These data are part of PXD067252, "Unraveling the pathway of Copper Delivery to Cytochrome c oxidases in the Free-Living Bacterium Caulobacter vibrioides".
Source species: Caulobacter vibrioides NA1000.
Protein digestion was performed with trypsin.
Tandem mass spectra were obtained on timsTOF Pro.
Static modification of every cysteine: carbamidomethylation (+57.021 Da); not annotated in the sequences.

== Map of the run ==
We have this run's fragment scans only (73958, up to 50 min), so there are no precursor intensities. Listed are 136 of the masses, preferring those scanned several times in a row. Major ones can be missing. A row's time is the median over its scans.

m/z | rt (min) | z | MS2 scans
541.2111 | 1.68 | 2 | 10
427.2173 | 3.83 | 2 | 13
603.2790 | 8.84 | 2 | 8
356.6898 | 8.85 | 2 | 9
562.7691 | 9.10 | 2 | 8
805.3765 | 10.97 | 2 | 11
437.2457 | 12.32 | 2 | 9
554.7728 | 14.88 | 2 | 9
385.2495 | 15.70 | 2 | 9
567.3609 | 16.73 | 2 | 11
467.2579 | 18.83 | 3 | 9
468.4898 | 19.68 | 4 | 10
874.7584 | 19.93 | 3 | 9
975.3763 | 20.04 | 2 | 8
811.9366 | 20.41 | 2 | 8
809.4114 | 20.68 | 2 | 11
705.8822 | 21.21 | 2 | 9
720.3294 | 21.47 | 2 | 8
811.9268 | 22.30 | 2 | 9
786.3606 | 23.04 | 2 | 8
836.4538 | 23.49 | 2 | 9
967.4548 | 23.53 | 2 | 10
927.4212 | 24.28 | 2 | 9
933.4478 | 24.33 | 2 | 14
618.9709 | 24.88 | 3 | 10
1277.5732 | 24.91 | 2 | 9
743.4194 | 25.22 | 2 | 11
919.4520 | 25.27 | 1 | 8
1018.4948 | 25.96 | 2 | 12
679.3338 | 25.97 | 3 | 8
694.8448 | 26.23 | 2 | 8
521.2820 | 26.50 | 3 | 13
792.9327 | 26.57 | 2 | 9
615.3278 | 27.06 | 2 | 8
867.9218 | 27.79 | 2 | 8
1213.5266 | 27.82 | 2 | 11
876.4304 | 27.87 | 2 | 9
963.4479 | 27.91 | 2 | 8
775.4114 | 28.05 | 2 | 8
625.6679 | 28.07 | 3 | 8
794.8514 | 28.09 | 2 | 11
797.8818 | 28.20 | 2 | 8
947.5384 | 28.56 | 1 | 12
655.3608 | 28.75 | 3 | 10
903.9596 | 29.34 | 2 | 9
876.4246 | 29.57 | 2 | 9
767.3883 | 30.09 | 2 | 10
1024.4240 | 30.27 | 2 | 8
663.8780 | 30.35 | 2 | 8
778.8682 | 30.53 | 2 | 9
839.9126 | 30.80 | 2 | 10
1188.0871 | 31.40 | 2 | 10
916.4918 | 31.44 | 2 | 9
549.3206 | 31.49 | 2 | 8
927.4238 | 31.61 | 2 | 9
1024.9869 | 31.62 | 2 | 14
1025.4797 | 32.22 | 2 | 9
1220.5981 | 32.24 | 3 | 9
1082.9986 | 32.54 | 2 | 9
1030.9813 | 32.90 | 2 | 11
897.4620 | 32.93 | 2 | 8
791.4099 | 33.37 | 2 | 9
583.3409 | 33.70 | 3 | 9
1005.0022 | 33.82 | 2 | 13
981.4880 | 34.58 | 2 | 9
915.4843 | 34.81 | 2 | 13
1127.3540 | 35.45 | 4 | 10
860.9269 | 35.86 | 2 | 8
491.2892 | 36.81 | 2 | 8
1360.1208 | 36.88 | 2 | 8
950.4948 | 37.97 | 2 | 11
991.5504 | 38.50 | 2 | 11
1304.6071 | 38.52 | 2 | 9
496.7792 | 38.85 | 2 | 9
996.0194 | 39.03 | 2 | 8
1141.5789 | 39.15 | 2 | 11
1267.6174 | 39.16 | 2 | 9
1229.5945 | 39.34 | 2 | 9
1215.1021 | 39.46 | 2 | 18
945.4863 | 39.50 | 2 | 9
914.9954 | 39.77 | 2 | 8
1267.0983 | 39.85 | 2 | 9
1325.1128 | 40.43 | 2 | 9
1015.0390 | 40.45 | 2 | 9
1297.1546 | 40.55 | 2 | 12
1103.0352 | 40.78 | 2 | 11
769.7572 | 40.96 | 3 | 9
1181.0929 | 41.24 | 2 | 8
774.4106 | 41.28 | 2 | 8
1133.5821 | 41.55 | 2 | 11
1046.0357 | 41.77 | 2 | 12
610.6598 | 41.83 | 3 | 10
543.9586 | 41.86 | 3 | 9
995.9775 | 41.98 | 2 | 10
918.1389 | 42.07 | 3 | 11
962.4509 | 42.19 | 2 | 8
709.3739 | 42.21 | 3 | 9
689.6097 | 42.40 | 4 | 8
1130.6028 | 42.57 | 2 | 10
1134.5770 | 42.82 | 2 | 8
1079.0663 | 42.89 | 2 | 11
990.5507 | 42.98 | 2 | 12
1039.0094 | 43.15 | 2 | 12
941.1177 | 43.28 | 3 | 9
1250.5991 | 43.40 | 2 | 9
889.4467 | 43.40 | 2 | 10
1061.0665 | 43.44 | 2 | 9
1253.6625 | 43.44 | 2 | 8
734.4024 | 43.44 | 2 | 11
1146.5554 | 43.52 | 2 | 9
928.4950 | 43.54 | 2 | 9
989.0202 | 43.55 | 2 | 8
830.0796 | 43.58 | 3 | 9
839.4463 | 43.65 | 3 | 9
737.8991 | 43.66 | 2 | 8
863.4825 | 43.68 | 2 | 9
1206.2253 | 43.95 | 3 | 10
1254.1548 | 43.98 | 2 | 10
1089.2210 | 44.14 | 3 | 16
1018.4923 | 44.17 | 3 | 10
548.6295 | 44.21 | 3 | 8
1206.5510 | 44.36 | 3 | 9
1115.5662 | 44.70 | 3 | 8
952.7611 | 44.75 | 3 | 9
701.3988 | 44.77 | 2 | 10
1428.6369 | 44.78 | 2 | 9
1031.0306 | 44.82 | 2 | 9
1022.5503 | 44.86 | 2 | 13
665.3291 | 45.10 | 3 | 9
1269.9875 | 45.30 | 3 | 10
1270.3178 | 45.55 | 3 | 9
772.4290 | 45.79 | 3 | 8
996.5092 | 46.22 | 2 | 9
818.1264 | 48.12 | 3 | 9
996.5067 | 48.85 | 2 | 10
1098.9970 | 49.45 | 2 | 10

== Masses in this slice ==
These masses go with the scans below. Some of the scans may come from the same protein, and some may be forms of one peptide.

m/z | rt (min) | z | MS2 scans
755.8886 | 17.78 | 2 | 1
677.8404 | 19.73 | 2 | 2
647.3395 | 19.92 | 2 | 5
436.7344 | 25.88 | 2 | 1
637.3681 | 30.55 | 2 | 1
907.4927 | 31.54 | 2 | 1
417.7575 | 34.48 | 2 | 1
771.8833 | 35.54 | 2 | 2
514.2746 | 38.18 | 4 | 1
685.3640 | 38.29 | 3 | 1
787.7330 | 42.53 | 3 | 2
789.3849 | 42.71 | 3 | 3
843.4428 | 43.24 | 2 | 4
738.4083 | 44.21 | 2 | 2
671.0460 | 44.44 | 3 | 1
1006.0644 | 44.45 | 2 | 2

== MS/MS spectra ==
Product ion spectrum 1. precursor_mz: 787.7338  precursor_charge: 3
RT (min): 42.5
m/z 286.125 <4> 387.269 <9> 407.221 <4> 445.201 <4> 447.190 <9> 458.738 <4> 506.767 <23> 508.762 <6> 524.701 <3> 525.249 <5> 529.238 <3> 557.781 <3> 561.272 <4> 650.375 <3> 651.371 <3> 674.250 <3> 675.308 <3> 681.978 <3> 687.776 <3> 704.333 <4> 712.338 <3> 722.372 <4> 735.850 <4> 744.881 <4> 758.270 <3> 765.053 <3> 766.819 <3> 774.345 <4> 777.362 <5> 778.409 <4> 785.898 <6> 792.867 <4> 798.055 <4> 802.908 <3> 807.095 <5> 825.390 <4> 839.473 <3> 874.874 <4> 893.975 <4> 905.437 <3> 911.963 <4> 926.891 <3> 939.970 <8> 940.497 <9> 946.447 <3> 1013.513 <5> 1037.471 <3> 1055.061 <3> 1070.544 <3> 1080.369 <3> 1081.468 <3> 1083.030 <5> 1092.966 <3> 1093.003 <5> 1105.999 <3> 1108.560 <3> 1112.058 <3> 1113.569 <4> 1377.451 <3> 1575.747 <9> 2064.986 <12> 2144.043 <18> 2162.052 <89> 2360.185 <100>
Top candidate: AKPADYIDGFGLTPHEFDLVR (prob. 0.90)
Ion assignments: 387.27 y3, 447.19 int. PADY, 506.77 y8^2, 778.41 y6, 939.97 y16^2, 1113.57 y9, 2064.99 y18, 2144.04 y19-18, 2162.05 y19

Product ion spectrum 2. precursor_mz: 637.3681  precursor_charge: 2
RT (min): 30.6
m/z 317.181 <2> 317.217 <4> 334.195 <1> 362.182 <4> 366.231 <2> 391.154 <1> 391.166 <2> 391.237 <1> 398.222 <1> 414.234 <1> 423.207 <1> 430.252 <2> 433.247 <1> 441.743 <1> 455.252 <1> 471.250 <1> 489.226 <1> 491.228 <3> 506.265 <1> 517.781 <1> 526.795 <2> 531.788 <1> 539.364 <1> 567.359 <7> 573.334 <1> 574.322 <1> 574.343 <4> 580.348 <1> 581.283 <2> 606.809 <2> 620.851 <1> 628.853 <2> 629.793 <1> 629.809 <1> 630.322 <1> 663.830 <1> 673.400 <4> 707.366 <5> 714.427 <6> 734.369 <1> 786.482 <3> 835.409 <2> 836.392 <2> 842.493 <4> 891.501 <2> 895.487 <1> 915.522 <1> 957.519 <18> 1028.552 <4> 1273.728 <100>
Top candidate: RPTLVFQDAVK (prob. 0.99)
Ion assignments: 317.22 y3, 414.23 y4-18, 506.27 b9-17^2, 539.36 a5, 567.36 b5, 628.85 precursor-17^2, 707.37 y6, 714.43 b6, 842.49 b7, 957.52 b8, 1028.55 b9, 1273.73 precursor

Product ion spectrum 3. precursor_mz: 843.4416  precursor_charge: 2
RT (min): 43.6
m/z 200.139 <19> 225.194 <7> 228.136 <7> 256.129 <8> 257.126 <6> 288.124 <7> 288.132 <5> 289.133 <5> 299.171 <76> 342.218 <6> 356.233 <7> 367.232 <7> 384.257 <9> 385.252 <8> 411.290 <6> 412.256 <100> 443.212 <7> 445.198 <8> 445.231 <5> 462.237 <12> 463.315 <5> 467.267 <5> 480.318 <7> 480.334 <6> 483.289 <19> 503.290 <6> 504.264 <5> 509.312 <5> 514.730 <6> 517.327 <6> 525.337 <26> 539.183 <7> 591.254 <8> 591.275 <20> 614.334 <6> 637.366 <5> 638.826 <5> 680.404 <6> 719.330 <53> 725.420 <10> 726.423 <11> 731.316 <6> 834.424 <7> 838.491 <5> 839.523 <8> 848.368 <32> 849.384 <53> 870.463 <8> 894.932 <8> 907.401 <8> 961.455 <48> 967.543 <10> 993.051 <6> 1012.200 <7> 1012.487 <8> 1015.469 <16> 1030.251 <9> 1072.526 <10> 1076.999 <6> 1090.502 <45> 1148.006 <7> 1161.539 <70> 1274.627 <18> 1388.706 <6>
Top candidate: no peptide assigned

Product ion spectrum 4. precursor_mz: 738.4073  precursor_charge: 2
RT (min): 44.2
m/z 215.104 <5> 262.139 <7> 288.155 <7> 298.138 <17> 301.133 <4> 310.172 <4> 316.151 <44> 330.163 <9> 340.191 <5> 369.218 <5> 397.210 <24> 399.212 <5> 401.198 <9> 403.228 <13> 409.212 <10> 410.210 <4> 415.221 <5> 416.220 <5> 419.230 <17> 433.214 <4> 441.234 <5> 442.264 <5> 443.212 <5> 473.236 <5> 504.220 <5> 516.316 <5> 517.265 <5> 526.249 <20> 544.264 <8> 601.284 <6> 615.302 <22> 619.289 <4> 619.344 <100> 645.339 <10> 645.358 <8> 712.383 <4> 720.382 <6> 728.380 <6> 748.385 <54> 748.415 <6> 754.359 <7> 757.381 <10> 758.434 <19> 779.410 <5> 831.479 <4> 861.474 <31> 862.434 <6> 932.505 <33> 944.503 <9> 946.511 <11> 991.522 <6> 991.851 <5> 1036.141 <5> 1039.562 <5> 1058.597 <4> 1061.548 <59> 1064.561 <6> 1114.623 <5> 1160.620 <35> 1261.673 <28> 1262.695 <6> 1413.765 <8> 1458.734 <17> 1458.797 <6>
Top candidate: LTFGLDALEIGAGAK (prob. 0.90)
Ion assignments: 403.23 y5, 419.23 b4, 516.32 y6, 645.36 y7, 758.43 y8, 944.50 y10, 1039.56 y11-18, 1114.62 y12, 1261.67 y13
Likely also present: DVTVEALEPLFDK, 2+, precursor 738.38. Ions: 215.10 b2, 262.14 y2, 316.15 b3, 415.22 b4, 544.26 b5, 615.30 b6, 619.34 y5, 728.38 b7, 748.39 y6, 861.47 y7, 932.51 y8, 1061.55 y9, 1160.62 y10

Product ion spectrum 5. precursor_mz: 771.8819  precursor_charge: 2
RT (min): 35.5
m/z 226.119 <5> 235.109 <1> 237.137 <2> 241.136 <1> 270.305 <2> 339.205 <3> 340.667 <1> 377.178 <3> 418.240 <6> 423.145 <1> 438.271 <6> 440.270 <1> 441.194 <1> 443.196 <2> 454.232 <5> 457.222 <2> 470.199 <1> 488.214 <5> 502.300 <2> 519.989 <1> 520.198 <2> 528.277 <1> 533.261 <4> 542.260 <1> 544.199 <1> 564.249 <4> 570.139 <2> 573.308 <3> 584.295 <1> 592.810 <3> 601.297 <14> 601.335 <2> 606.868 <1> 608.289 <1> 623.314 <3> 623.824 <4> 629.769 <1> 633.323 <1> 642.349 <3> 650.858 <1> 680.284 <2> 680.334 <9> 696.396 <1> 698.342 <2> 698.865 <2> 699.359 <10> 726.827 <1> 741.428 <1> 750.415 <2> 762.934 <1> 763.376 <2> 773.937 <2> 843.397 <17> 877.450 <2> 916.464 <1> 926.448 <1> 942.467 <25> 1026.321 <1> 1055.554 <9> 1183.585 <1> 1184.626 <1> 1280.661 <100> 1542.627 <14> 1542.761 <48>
Top candidate: FDPQIVYFDKDR (prob. 0.99)
Ion assignments: 226.12 int. PQ, 235.11 a2, 339.21 int. PQI, 418.24 y3, 438.27 int. PQIV, 470.20 b4-18, 488.21 b4, 528.28 y8^2, 533.26 y4, 601.30 b5, 601.34 int. PQIVY, 680.33 y5, 698.34 y11^2, 763.38 precursor-17^2, 843.40 y6, 942.47 y7, 1055.55 y8, 1280.66 y10, 1542.76 precursor

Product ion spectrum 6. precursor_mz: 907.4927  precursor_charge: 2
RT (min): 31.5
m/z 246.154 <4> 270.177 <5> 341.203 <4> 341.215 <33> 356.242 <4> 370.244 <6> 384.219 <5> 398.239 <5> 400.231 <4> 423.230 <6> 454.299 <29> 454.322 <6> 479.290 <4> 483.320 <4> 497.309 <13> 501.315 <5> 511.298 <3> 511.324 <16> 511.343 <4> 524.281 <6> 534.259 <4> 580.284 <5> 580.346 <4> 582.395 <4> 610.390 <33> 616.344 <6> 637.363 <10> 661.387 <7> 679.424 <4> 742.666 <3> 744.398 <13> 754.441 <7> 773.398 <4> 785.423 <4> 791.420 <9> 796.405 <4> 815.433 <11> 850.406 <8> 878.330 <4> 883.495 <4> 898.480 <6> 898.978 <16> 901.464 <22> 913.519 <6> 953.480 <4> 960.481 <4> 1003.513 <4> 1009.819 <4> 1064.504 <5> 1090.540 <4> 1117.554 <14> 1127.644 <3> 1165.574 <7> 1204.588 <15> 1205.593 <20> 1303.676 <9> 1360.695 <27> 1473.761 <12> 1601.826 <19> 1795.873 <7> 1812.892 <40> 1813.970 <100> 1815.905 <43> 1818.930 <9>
Top candidate: IVGAIGVSGGTSAQDGVVAR (prob. 0.99)
Ion assignments: 246.15 y2, 270.18 b3, 341.22 b4, 454.30 b5, 501.32 y5, 511.32 b6, 582.40 a7, 610.39 b7, 616.34 y6, 679.42 b8-18, 744.40 y7, 754.44 b9, 815.43 y8, 898.48 precursor-18^2, 898.98 precursor-17^2, 1003.51 y10, 1117.55 y12, 1204.59 y13, 1205.59 y13+i, 1303.68 y14, 1360.70 y15, 1473.76 y16, 1601.83 y18, 1813.97 precursor

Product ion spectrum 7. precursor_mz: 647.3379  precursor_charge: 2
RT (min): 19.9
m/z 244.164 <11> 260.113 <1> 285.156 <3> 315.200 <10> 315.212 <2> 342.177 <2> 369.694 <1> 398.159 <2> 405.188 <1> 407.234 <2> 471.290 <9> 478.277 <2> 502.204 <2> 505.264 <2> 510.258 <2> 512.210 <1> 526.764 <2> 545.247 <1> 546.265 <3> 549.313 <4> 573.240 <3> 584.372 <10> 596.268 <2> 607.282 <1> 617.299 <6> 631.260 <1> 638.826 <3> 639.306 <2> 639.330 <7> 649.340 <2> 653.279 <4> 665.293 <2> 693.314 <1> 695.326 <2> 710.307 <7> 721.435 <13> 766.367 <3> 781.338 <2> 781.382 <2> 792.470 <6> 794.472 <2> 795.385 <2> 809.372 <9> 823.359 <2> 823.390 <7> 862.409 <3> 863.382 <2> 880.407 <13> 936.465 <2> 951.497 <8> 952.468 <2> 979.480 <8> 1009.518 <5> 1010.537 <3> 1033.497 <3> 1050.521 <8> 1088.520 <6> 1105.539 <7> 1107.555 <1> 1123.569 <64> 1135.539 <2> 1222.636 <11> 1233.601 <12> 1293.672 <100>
Top candidate: AVNGCAHLGVAPK (prob. 0.99)
Ion assignments: 244.16 y2, 285.16 b3, 315.20 y3, 342.18 b4, 471.29 y5, 502.20 b5, 505.26 y10^2, 545.25 a6, 573.24 b6, 584.37 y6, 638.83 precursor-17^2, 710.31 b7, 721.44 y7, 792.47 y8, 823.39 b8, 862.41 b9-18, 863.38 b9-17, 880.41 b9, 979.48 b10, 1009.52 y10, 1033.50 b11-17, 1050.52 b11, 1123.57 y11, 1222.64 y12, 1293.67 precursor

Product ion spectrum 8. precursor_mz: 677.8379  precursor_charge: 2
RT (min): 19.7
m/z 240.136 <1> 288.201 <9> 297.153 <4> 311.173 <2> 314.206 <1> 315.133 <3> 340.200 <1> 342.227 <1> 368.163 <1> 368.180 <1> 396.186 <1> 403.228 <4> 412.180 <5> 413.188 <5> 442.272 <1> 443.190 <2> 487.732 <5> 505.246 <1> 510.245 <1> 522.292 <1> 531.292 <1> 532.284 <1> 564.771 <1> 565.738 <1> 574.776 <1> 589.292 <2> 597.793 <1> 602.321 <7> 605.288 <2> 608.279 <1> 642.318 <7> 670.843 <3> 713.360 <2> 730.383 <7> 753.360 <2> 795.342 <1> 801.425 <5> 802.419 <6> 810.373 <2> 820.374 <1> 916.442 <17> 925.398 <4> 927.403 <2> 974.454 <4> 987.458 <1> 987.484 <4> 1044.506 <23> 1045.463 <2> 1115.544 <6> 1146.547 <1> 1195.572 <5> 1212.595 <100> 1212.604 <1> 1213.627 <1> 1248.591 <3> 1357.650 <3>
Top candidate: AAPAGADAQAQDLR (prob. 0.99)
Ion assignments: 240.14 b3, 288.20 y2, 297.15 int. APAG, 311.17 b4, 403.23 y3, 412.18 int. PAGAD, 443.19 int. QAQD, 531.29 y4, 597.79 y12-18^2, 602.32 y5, 642.32 y13^2, 713.36 y6-17, 730.38 y6, 753.36 b9, 801.43 y7, 916.44 y8, 987.48 y9, 1044.51 y10, 1115.54 y11, 1195.57 y12-17, 1212.60 y12

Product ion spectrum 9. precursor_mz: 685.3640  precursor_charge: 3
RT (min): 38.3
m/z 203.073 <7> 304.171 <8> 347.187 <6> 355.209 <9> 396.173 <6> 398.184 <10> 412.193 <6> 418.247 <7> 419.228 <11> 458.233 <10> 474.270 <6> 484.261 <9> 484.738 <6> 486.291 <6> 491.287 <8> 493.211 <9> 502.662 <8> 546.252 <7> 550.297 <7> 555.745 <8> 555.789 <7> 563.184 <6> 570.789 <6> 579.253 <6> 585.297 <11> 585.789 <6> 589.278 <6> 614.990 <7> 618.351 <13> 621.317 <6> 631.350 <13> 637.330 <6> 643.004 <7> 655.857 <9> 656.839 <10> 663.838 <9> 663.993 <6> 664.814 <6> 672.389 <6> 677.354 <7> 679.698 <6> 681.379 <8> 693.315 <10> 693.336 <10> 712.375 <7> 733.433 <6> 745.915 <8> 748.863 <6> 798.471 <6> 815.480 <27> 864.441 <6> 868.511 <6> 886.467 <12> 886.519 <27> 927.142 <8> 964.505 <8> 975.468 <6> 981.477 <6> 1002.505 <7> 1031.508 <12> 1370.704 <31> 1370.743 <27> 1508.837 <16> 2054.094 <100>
Top candidate: SDSQKFPVAAHALAYLAHK (prob. 0.90)
Ion assignments: 355.21 y3, 419.23 int. ALAY, 546.25 b5, 631.35 y5, 679.70 precursor-17^3, 681.38 y13^2, 693.32 b6, 712.38 b14^2, 815.48 y7, 886.52 y8, 1031.51 b10, 1508.84 y14

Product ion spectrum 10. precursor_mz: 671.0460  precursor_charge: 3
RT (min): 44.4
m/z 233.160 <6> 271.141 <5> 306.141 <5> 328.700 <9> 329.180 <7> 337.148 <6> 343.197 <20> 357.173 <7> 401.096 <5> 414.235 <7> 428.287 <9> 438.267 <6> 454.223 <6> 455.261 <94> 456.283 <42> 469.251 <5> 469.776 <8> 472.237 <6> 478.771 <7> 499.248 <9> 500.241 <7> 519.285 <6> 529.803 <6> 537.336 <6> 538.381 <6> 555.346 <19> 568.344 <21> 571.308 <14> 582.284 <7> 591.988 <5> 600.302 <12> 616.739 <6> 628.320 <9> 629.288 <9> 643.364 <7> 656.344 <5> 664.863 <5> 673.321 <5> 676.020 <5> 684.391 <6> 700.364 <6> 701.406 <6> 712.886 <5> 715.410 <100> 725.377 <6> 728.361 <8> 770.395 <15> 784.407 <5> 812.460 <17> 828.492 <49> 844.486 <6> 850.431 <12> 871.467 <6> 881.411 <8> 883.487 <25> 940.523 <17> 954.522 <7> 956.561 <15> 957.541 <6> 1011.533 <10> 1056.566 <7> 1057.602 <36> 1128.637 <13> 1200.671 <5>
Top candidate: IASAIVEQAATQIFLPNPK (prob. 0.99)
Ion assignments: 271.14 int. QAA, 343.20 b4, 357.17 int. VEQ, 414.24 int. ATQI, 428.29 a5, 438.27 b5-18, 455.26 y4, 456.28 b5, 537.34 b6-18, 555.35 b6, 568.34 y5, 684.39 b7, 715.41 y6, 828.49 y7, 883.49 b9, 940.52 y18-18^2, 954.52 b10, 956.56 y8, 1057.60 y9, 1128.64 y10

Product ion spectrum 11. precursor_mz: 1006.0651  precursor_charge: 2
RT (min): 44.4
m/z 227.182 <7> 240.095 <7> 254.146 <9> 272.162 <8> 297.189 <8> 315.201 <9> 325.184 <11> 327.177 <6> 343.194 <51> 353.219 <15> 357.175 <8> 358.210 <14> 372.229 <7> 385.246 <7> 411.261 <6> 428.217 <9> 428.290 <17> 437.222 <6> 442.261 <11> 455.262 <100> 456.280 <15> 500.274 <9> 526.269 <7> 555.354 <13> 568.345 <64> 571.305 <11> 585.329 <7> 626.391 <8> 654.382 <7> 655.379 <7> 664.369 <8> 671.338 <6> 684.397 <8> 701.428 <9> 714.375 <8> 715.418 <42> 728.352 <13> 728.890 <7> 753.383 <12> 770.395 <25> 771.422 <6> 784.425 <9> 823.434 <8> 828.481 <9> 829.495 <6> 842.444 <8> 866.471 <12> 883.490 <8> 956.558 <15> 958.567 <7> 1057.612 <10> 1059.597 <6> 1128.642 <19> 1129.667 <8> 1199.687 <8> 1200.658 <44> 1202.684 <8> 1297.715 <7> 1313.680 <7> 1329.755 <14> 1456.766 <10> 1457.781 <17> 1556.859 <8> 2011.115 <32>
The same neutral mass as scan 10, at another charge and at about the same time. Recurring here: scan 10's b7, b9, y4, y5, y6, y8, y9 and y10.
Top candidate: IASAIVEQAATQIFLPNPK (prob. 0.99)
Ion assignments: 254.15 b3-18, 272.16 b3, 315.20 a4, 325.18 b4-18, 343.19 b4, 357.18 int. VEQ, 358.21 y3, 428.22 int. VEQA, 428.29 a5, 455.26 y4, 456.28 b5, 555.35 b6, 568.35 y5, 655.38 y12-18^2, 664.37 y12^2, 684.40 b7, 715.42 y6, 728.89 y13^2, 866.47 b9-17, 883.49 b9, 956.56 y8, 1057.61 y9, 1128.64 y10, 1199.69 y11, 1456.77 y13, 1457.78 y13+i, 1556.86 b15, 2011.12 precursor

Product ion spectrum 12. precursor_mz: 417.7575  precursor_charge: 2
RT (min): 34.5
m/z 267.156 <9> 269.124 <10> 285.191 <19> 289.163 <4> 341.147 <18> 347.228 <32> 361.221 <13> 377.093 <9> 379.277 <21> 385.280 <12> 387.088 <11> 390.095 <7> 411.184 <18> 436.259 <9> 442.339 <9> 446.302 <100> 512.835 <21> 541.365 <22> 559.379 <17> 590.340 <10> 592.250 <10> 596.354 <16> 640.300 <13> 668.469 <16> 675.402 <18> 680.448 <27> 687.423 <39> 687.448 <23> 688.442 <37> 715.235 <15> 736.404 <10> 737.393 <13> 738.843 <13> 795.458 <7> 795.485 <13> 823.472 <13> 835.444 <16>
Top candidate: FGAIVSLK (prob. 0.99)
Ion assignments: 347.23 y3, 446.30 y4, 541.37 y5-18, 559.38 y5, 687.45 y7

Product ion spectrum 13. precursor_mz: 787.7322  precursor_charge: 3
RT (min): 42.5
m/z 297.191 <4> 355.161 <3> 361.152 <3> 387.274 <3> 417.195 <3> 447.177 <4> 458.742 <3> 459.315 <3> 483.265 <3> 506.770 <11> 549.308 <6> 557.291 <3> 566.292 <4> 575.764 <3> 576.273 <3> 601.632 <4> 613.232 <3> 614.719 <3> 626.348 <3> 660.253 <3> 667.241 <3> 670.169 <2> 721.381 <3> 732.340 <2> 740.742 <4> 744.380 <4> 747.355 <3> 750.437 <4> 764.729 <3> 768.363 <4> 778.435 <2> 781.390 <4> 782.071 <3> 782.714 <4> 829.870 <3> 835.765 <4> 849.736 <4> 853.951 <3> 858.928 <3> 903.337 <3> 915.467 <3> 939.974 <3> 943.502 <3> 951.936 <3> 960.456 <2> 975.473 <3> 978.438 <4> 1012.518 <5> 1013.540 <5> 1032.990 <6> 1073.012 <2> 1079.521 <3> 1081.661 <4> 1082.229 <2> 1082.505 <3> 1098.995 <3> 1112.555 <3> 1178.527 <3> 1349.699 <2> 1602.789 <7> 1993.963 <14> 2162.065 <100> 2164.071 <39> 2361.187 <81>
The same precursor as scan 1 and at about the same time. The peaks in common include scan 1's y3, y8^2, y16^2 and y19.
Top candidate: AKPADYIDGFGLTPHEFDLVR (prob. 0.99)
Ion assignments: 297.19 b3, 387.27 y3, 483.27 b5, 506.77 y8^2, 557.29 y9^2, 744.38 y13^2, 782.07 precursor-17^3, 915.47 y7, 939.97 y16^2, 1012.52 y8, 1032.99 y18^2, 1073.01 y19-17^2, 1349.70 b13, 1602.79 y14, 1993.96 y17, 2162.07 y19, 2361.19 precursor

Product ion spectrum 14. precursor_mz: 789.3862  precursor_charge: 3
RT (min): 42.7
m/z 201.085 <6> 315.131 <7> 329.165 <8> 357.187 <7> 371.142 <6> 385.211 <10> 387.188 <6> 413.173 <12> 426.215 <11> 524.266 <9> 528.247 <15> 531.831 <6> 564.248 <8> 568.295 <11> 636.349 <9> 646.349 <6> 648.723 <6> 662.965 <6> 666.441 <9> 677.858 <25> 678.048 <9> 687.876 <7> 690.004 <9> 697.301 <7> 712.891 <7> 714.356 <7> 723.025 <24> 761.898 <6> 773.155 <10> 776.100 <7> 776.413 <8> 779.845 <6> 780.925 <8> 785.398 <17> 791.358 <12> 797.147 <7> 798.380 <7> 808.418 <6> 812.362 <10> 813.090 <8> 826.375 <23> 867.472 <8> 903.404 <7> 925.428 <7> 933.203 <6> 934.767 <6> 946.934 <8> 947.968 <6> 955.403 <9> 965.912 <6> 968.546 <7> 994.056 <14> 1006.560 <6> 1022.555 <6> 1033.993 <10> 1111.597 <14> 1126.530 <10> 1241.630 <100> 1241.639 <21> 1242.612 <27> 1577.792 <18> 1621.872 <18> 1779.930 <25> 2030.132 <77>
Top candidate: AEVGDDPAAWLPPYVASVSEHR (prob. 0.90)
Ion assignments: 201.09 b2, 426.22 int. PAAW, 524.27 y9^2, 528.25 y4, 636.35 int. PAAWLP, 677.86 y12^2, 714.36 y6, 761.90 y13-18^2, 785.40 y7, 947.97 y17^2, 1033.99 y19^2, 1241.63 y11, 1779.93 y16

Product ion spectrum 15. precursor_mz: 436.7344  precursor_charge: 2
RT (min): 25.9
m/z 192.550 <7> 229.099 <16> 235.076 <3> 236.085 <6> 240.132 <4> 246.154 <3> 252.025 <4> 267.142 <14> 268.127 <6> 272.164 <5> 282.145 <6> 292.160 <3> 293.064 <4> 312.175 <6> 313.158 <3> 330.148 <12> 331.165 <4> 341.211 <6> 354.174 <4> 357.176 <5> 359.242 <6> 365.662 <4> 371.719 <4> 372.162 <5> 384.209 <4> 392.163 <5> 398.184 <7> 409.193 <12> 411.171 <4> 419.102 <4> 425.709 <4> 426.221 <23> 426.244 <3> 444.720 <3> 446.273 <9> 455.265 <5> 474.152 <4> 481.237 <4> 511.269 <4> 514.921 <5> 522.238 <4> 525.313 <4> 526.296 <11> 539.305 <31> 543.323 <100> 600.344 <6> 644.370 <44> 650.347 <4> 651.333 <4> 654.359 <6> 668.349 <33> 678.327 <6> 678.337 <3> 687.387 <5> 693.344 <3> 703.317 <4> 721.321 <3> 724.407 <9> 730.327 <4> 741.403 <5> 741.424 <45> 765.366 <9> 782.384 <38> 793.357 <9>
Top candidate: MPTPSLAR (prob. 0.99)
Ion assignments: 229.10 b2, 246.15 y2, 272.16 y5^2, 330.15 b3, 359.24 y3, 409.19 b4-18, 446.27 y4, 525.31 y5-18, 526.30 y5-17, 543.32 y5, 644.37 y6, 724.41 y7-17, 741.42 y7
Likely also present: QGVMINELNHR, 3+, precursor 437.56. Ions: 312.18 y2, 426.22 y3, 539.31 y4, 668.35 y5, 782.38 y6

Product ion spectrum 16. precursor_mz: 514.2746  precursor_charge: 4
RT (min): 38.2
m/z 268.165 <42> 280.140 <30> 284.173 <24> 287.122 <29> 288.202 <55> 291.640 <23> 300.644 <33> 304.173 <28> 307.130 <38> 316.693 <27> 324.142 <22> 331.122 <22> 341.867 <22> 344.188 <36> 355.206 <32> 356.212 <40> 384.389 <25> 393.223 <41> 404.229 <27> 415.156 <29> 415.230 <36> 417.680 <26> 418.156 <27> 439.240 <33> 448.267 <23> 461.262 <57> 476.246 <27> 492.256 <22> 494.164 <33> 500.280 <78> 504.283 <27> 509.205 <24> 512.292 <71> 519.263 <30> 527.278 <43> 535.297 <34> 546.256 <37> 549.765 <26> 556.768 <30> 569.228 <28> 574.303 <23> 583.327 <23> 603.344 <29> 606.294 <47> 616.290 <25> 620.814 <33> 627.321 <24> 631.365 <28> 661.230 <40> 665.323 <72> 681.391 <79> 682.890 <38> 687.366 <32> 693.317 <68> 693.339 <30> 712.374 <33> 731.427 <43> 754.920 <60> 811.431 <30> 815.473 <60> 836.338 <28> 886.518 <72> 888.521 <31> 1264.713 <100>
Same neutral mass as scan 9, at another charge and at about the same time. Recurring here: scan 9's b5, b6, b14^2, y3, y5, y7, y8 and y13^2.
Top candidate: SDSQKFPVAAHALAYLAHK (prob. 0.99)
Ion assignments: 268.17 int. PVA, 280.14 int. AAH, 284.17 y2, 341.87 y9^3, 355.21 y3, 393.22 int. AHAL, 404.23 int. QKF, 418.16 b4, 512.29 y9^2, 546.26 b5, 583.33 y11^2, 631.37 y5, 665.32 a6, 681.39 y13^2, 693.32 b6, 712.37 b14^2, 754.92 y14^2, 815.47 y7, 886.52 y8, 1264.71 y12

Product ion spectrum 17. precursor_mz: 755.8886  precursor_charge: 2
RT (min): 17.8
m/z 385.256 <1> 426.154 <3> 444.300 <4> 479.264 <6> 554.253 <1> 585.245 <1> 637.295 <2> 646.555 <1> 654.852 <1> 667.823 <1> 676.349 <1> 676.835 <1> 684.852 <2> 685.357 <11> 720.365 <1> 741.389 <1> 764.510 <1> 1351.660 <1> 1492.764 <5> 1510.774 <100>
Top candidate: AAPAGADAQAQDLRR (prob. 0.90)
Ion assignments: 444.30 y3, 479.26 y8^2, 554.25 b7, 684.85 y13^2, 720.37 y14^2, 741.39 y6-17, 1351.66 y13-17

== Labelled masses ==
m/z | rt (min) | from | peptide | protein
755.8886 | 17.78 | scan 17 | AAPAGADAQAQDLRR | Type IV secretion system protein virB4 (A0A0H3CAP0)
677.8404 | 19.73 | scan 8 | AAPAGADAQAQDLR | Type IV secretion system protein virB4 (A0A0H3CAP0)
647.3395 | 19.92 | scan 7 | AVNGCAHLGVAPK | Rrf2 family protein (A0A0H3C5A0)
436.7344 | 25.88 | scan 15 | MPTPSLAR | CAAX prenyl protease 2/Lysostaphin resistance protein A-like domain-containing protein (Q9AAC3)
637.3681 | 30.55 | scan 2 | RPTLVFQDAVK | GlcG-family protein (A0A0H3C8M6)
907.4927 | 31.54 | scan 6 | IVGAIGVSGGTSAQDGVVAR | GlcG-family protein (A0A0H3C8M6)
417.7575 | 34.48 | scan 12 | FGAIVSLK | Type IV secretion system protein virB4 (A0A0H3CAP0)
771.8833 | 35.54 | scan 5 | FDPQIVYFDKDR | Type IV secretion system protein virB4 (A0A0H3CAP0)
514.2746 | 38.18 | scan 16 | SDSQKFPVAAHALAYLAHK | Rrf2 family protein (A0A0H3C5A0)
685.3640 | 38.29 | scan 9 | SDSQKFPVAAHALAYLAHK | Rrf2 family protein (A0A0H3C5A0)
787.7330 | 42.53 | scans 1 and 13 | AKPADYIDGFGLTPHEFDLVR | Type IV secretion system protein virB4 (A0A0H3CAP0)
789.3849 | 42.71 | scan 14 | AEVGDDPAAWLPPYVASVSEHR | Type IV secretion system protein virB4 (A0A0H3CAP0)
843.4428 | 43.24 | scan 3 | not assigned | -
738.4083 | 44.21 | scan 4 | LTFGLDALEIGAGAK | Type IV secretion system protein virB4 (A0A0H3CAP0)
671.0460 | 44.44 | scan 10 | IASAIVEQAATQIFLPNPK | Type IV secretion system protein virB4 (A0A0H3CAP0)
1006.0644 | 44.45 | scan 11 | IASAIVEQAATQIFLPNPK | Type IV secretion system protein virB4 (A0A0H3CAP0)

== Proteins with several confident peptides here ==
- Scans 1, 4, 5, 8, 10, 11, 12, 13, 14 and 17: 8 peptides of Type IV secretion system protein virB4 (CCNA_02501, A0A0H3CAP0). These scans cover residues 148-162, 226-240, 245-252, 464-475, 685-724 and 773-794 of its 794 residues.
- Scans 2 and 6: 2 peptides of GlcG-family protein (CCNA_02263, A0A0H3C8M6). These scans cover residues 101-111 and 137-156 of its 163 residues.
- Scans 7, 9 and 16: 2 peptides of Rrf2 family protein (CCNA_00131, A0A0H3C5A0). These scans cover residues 2-20 and 85-97 of its 140 residues.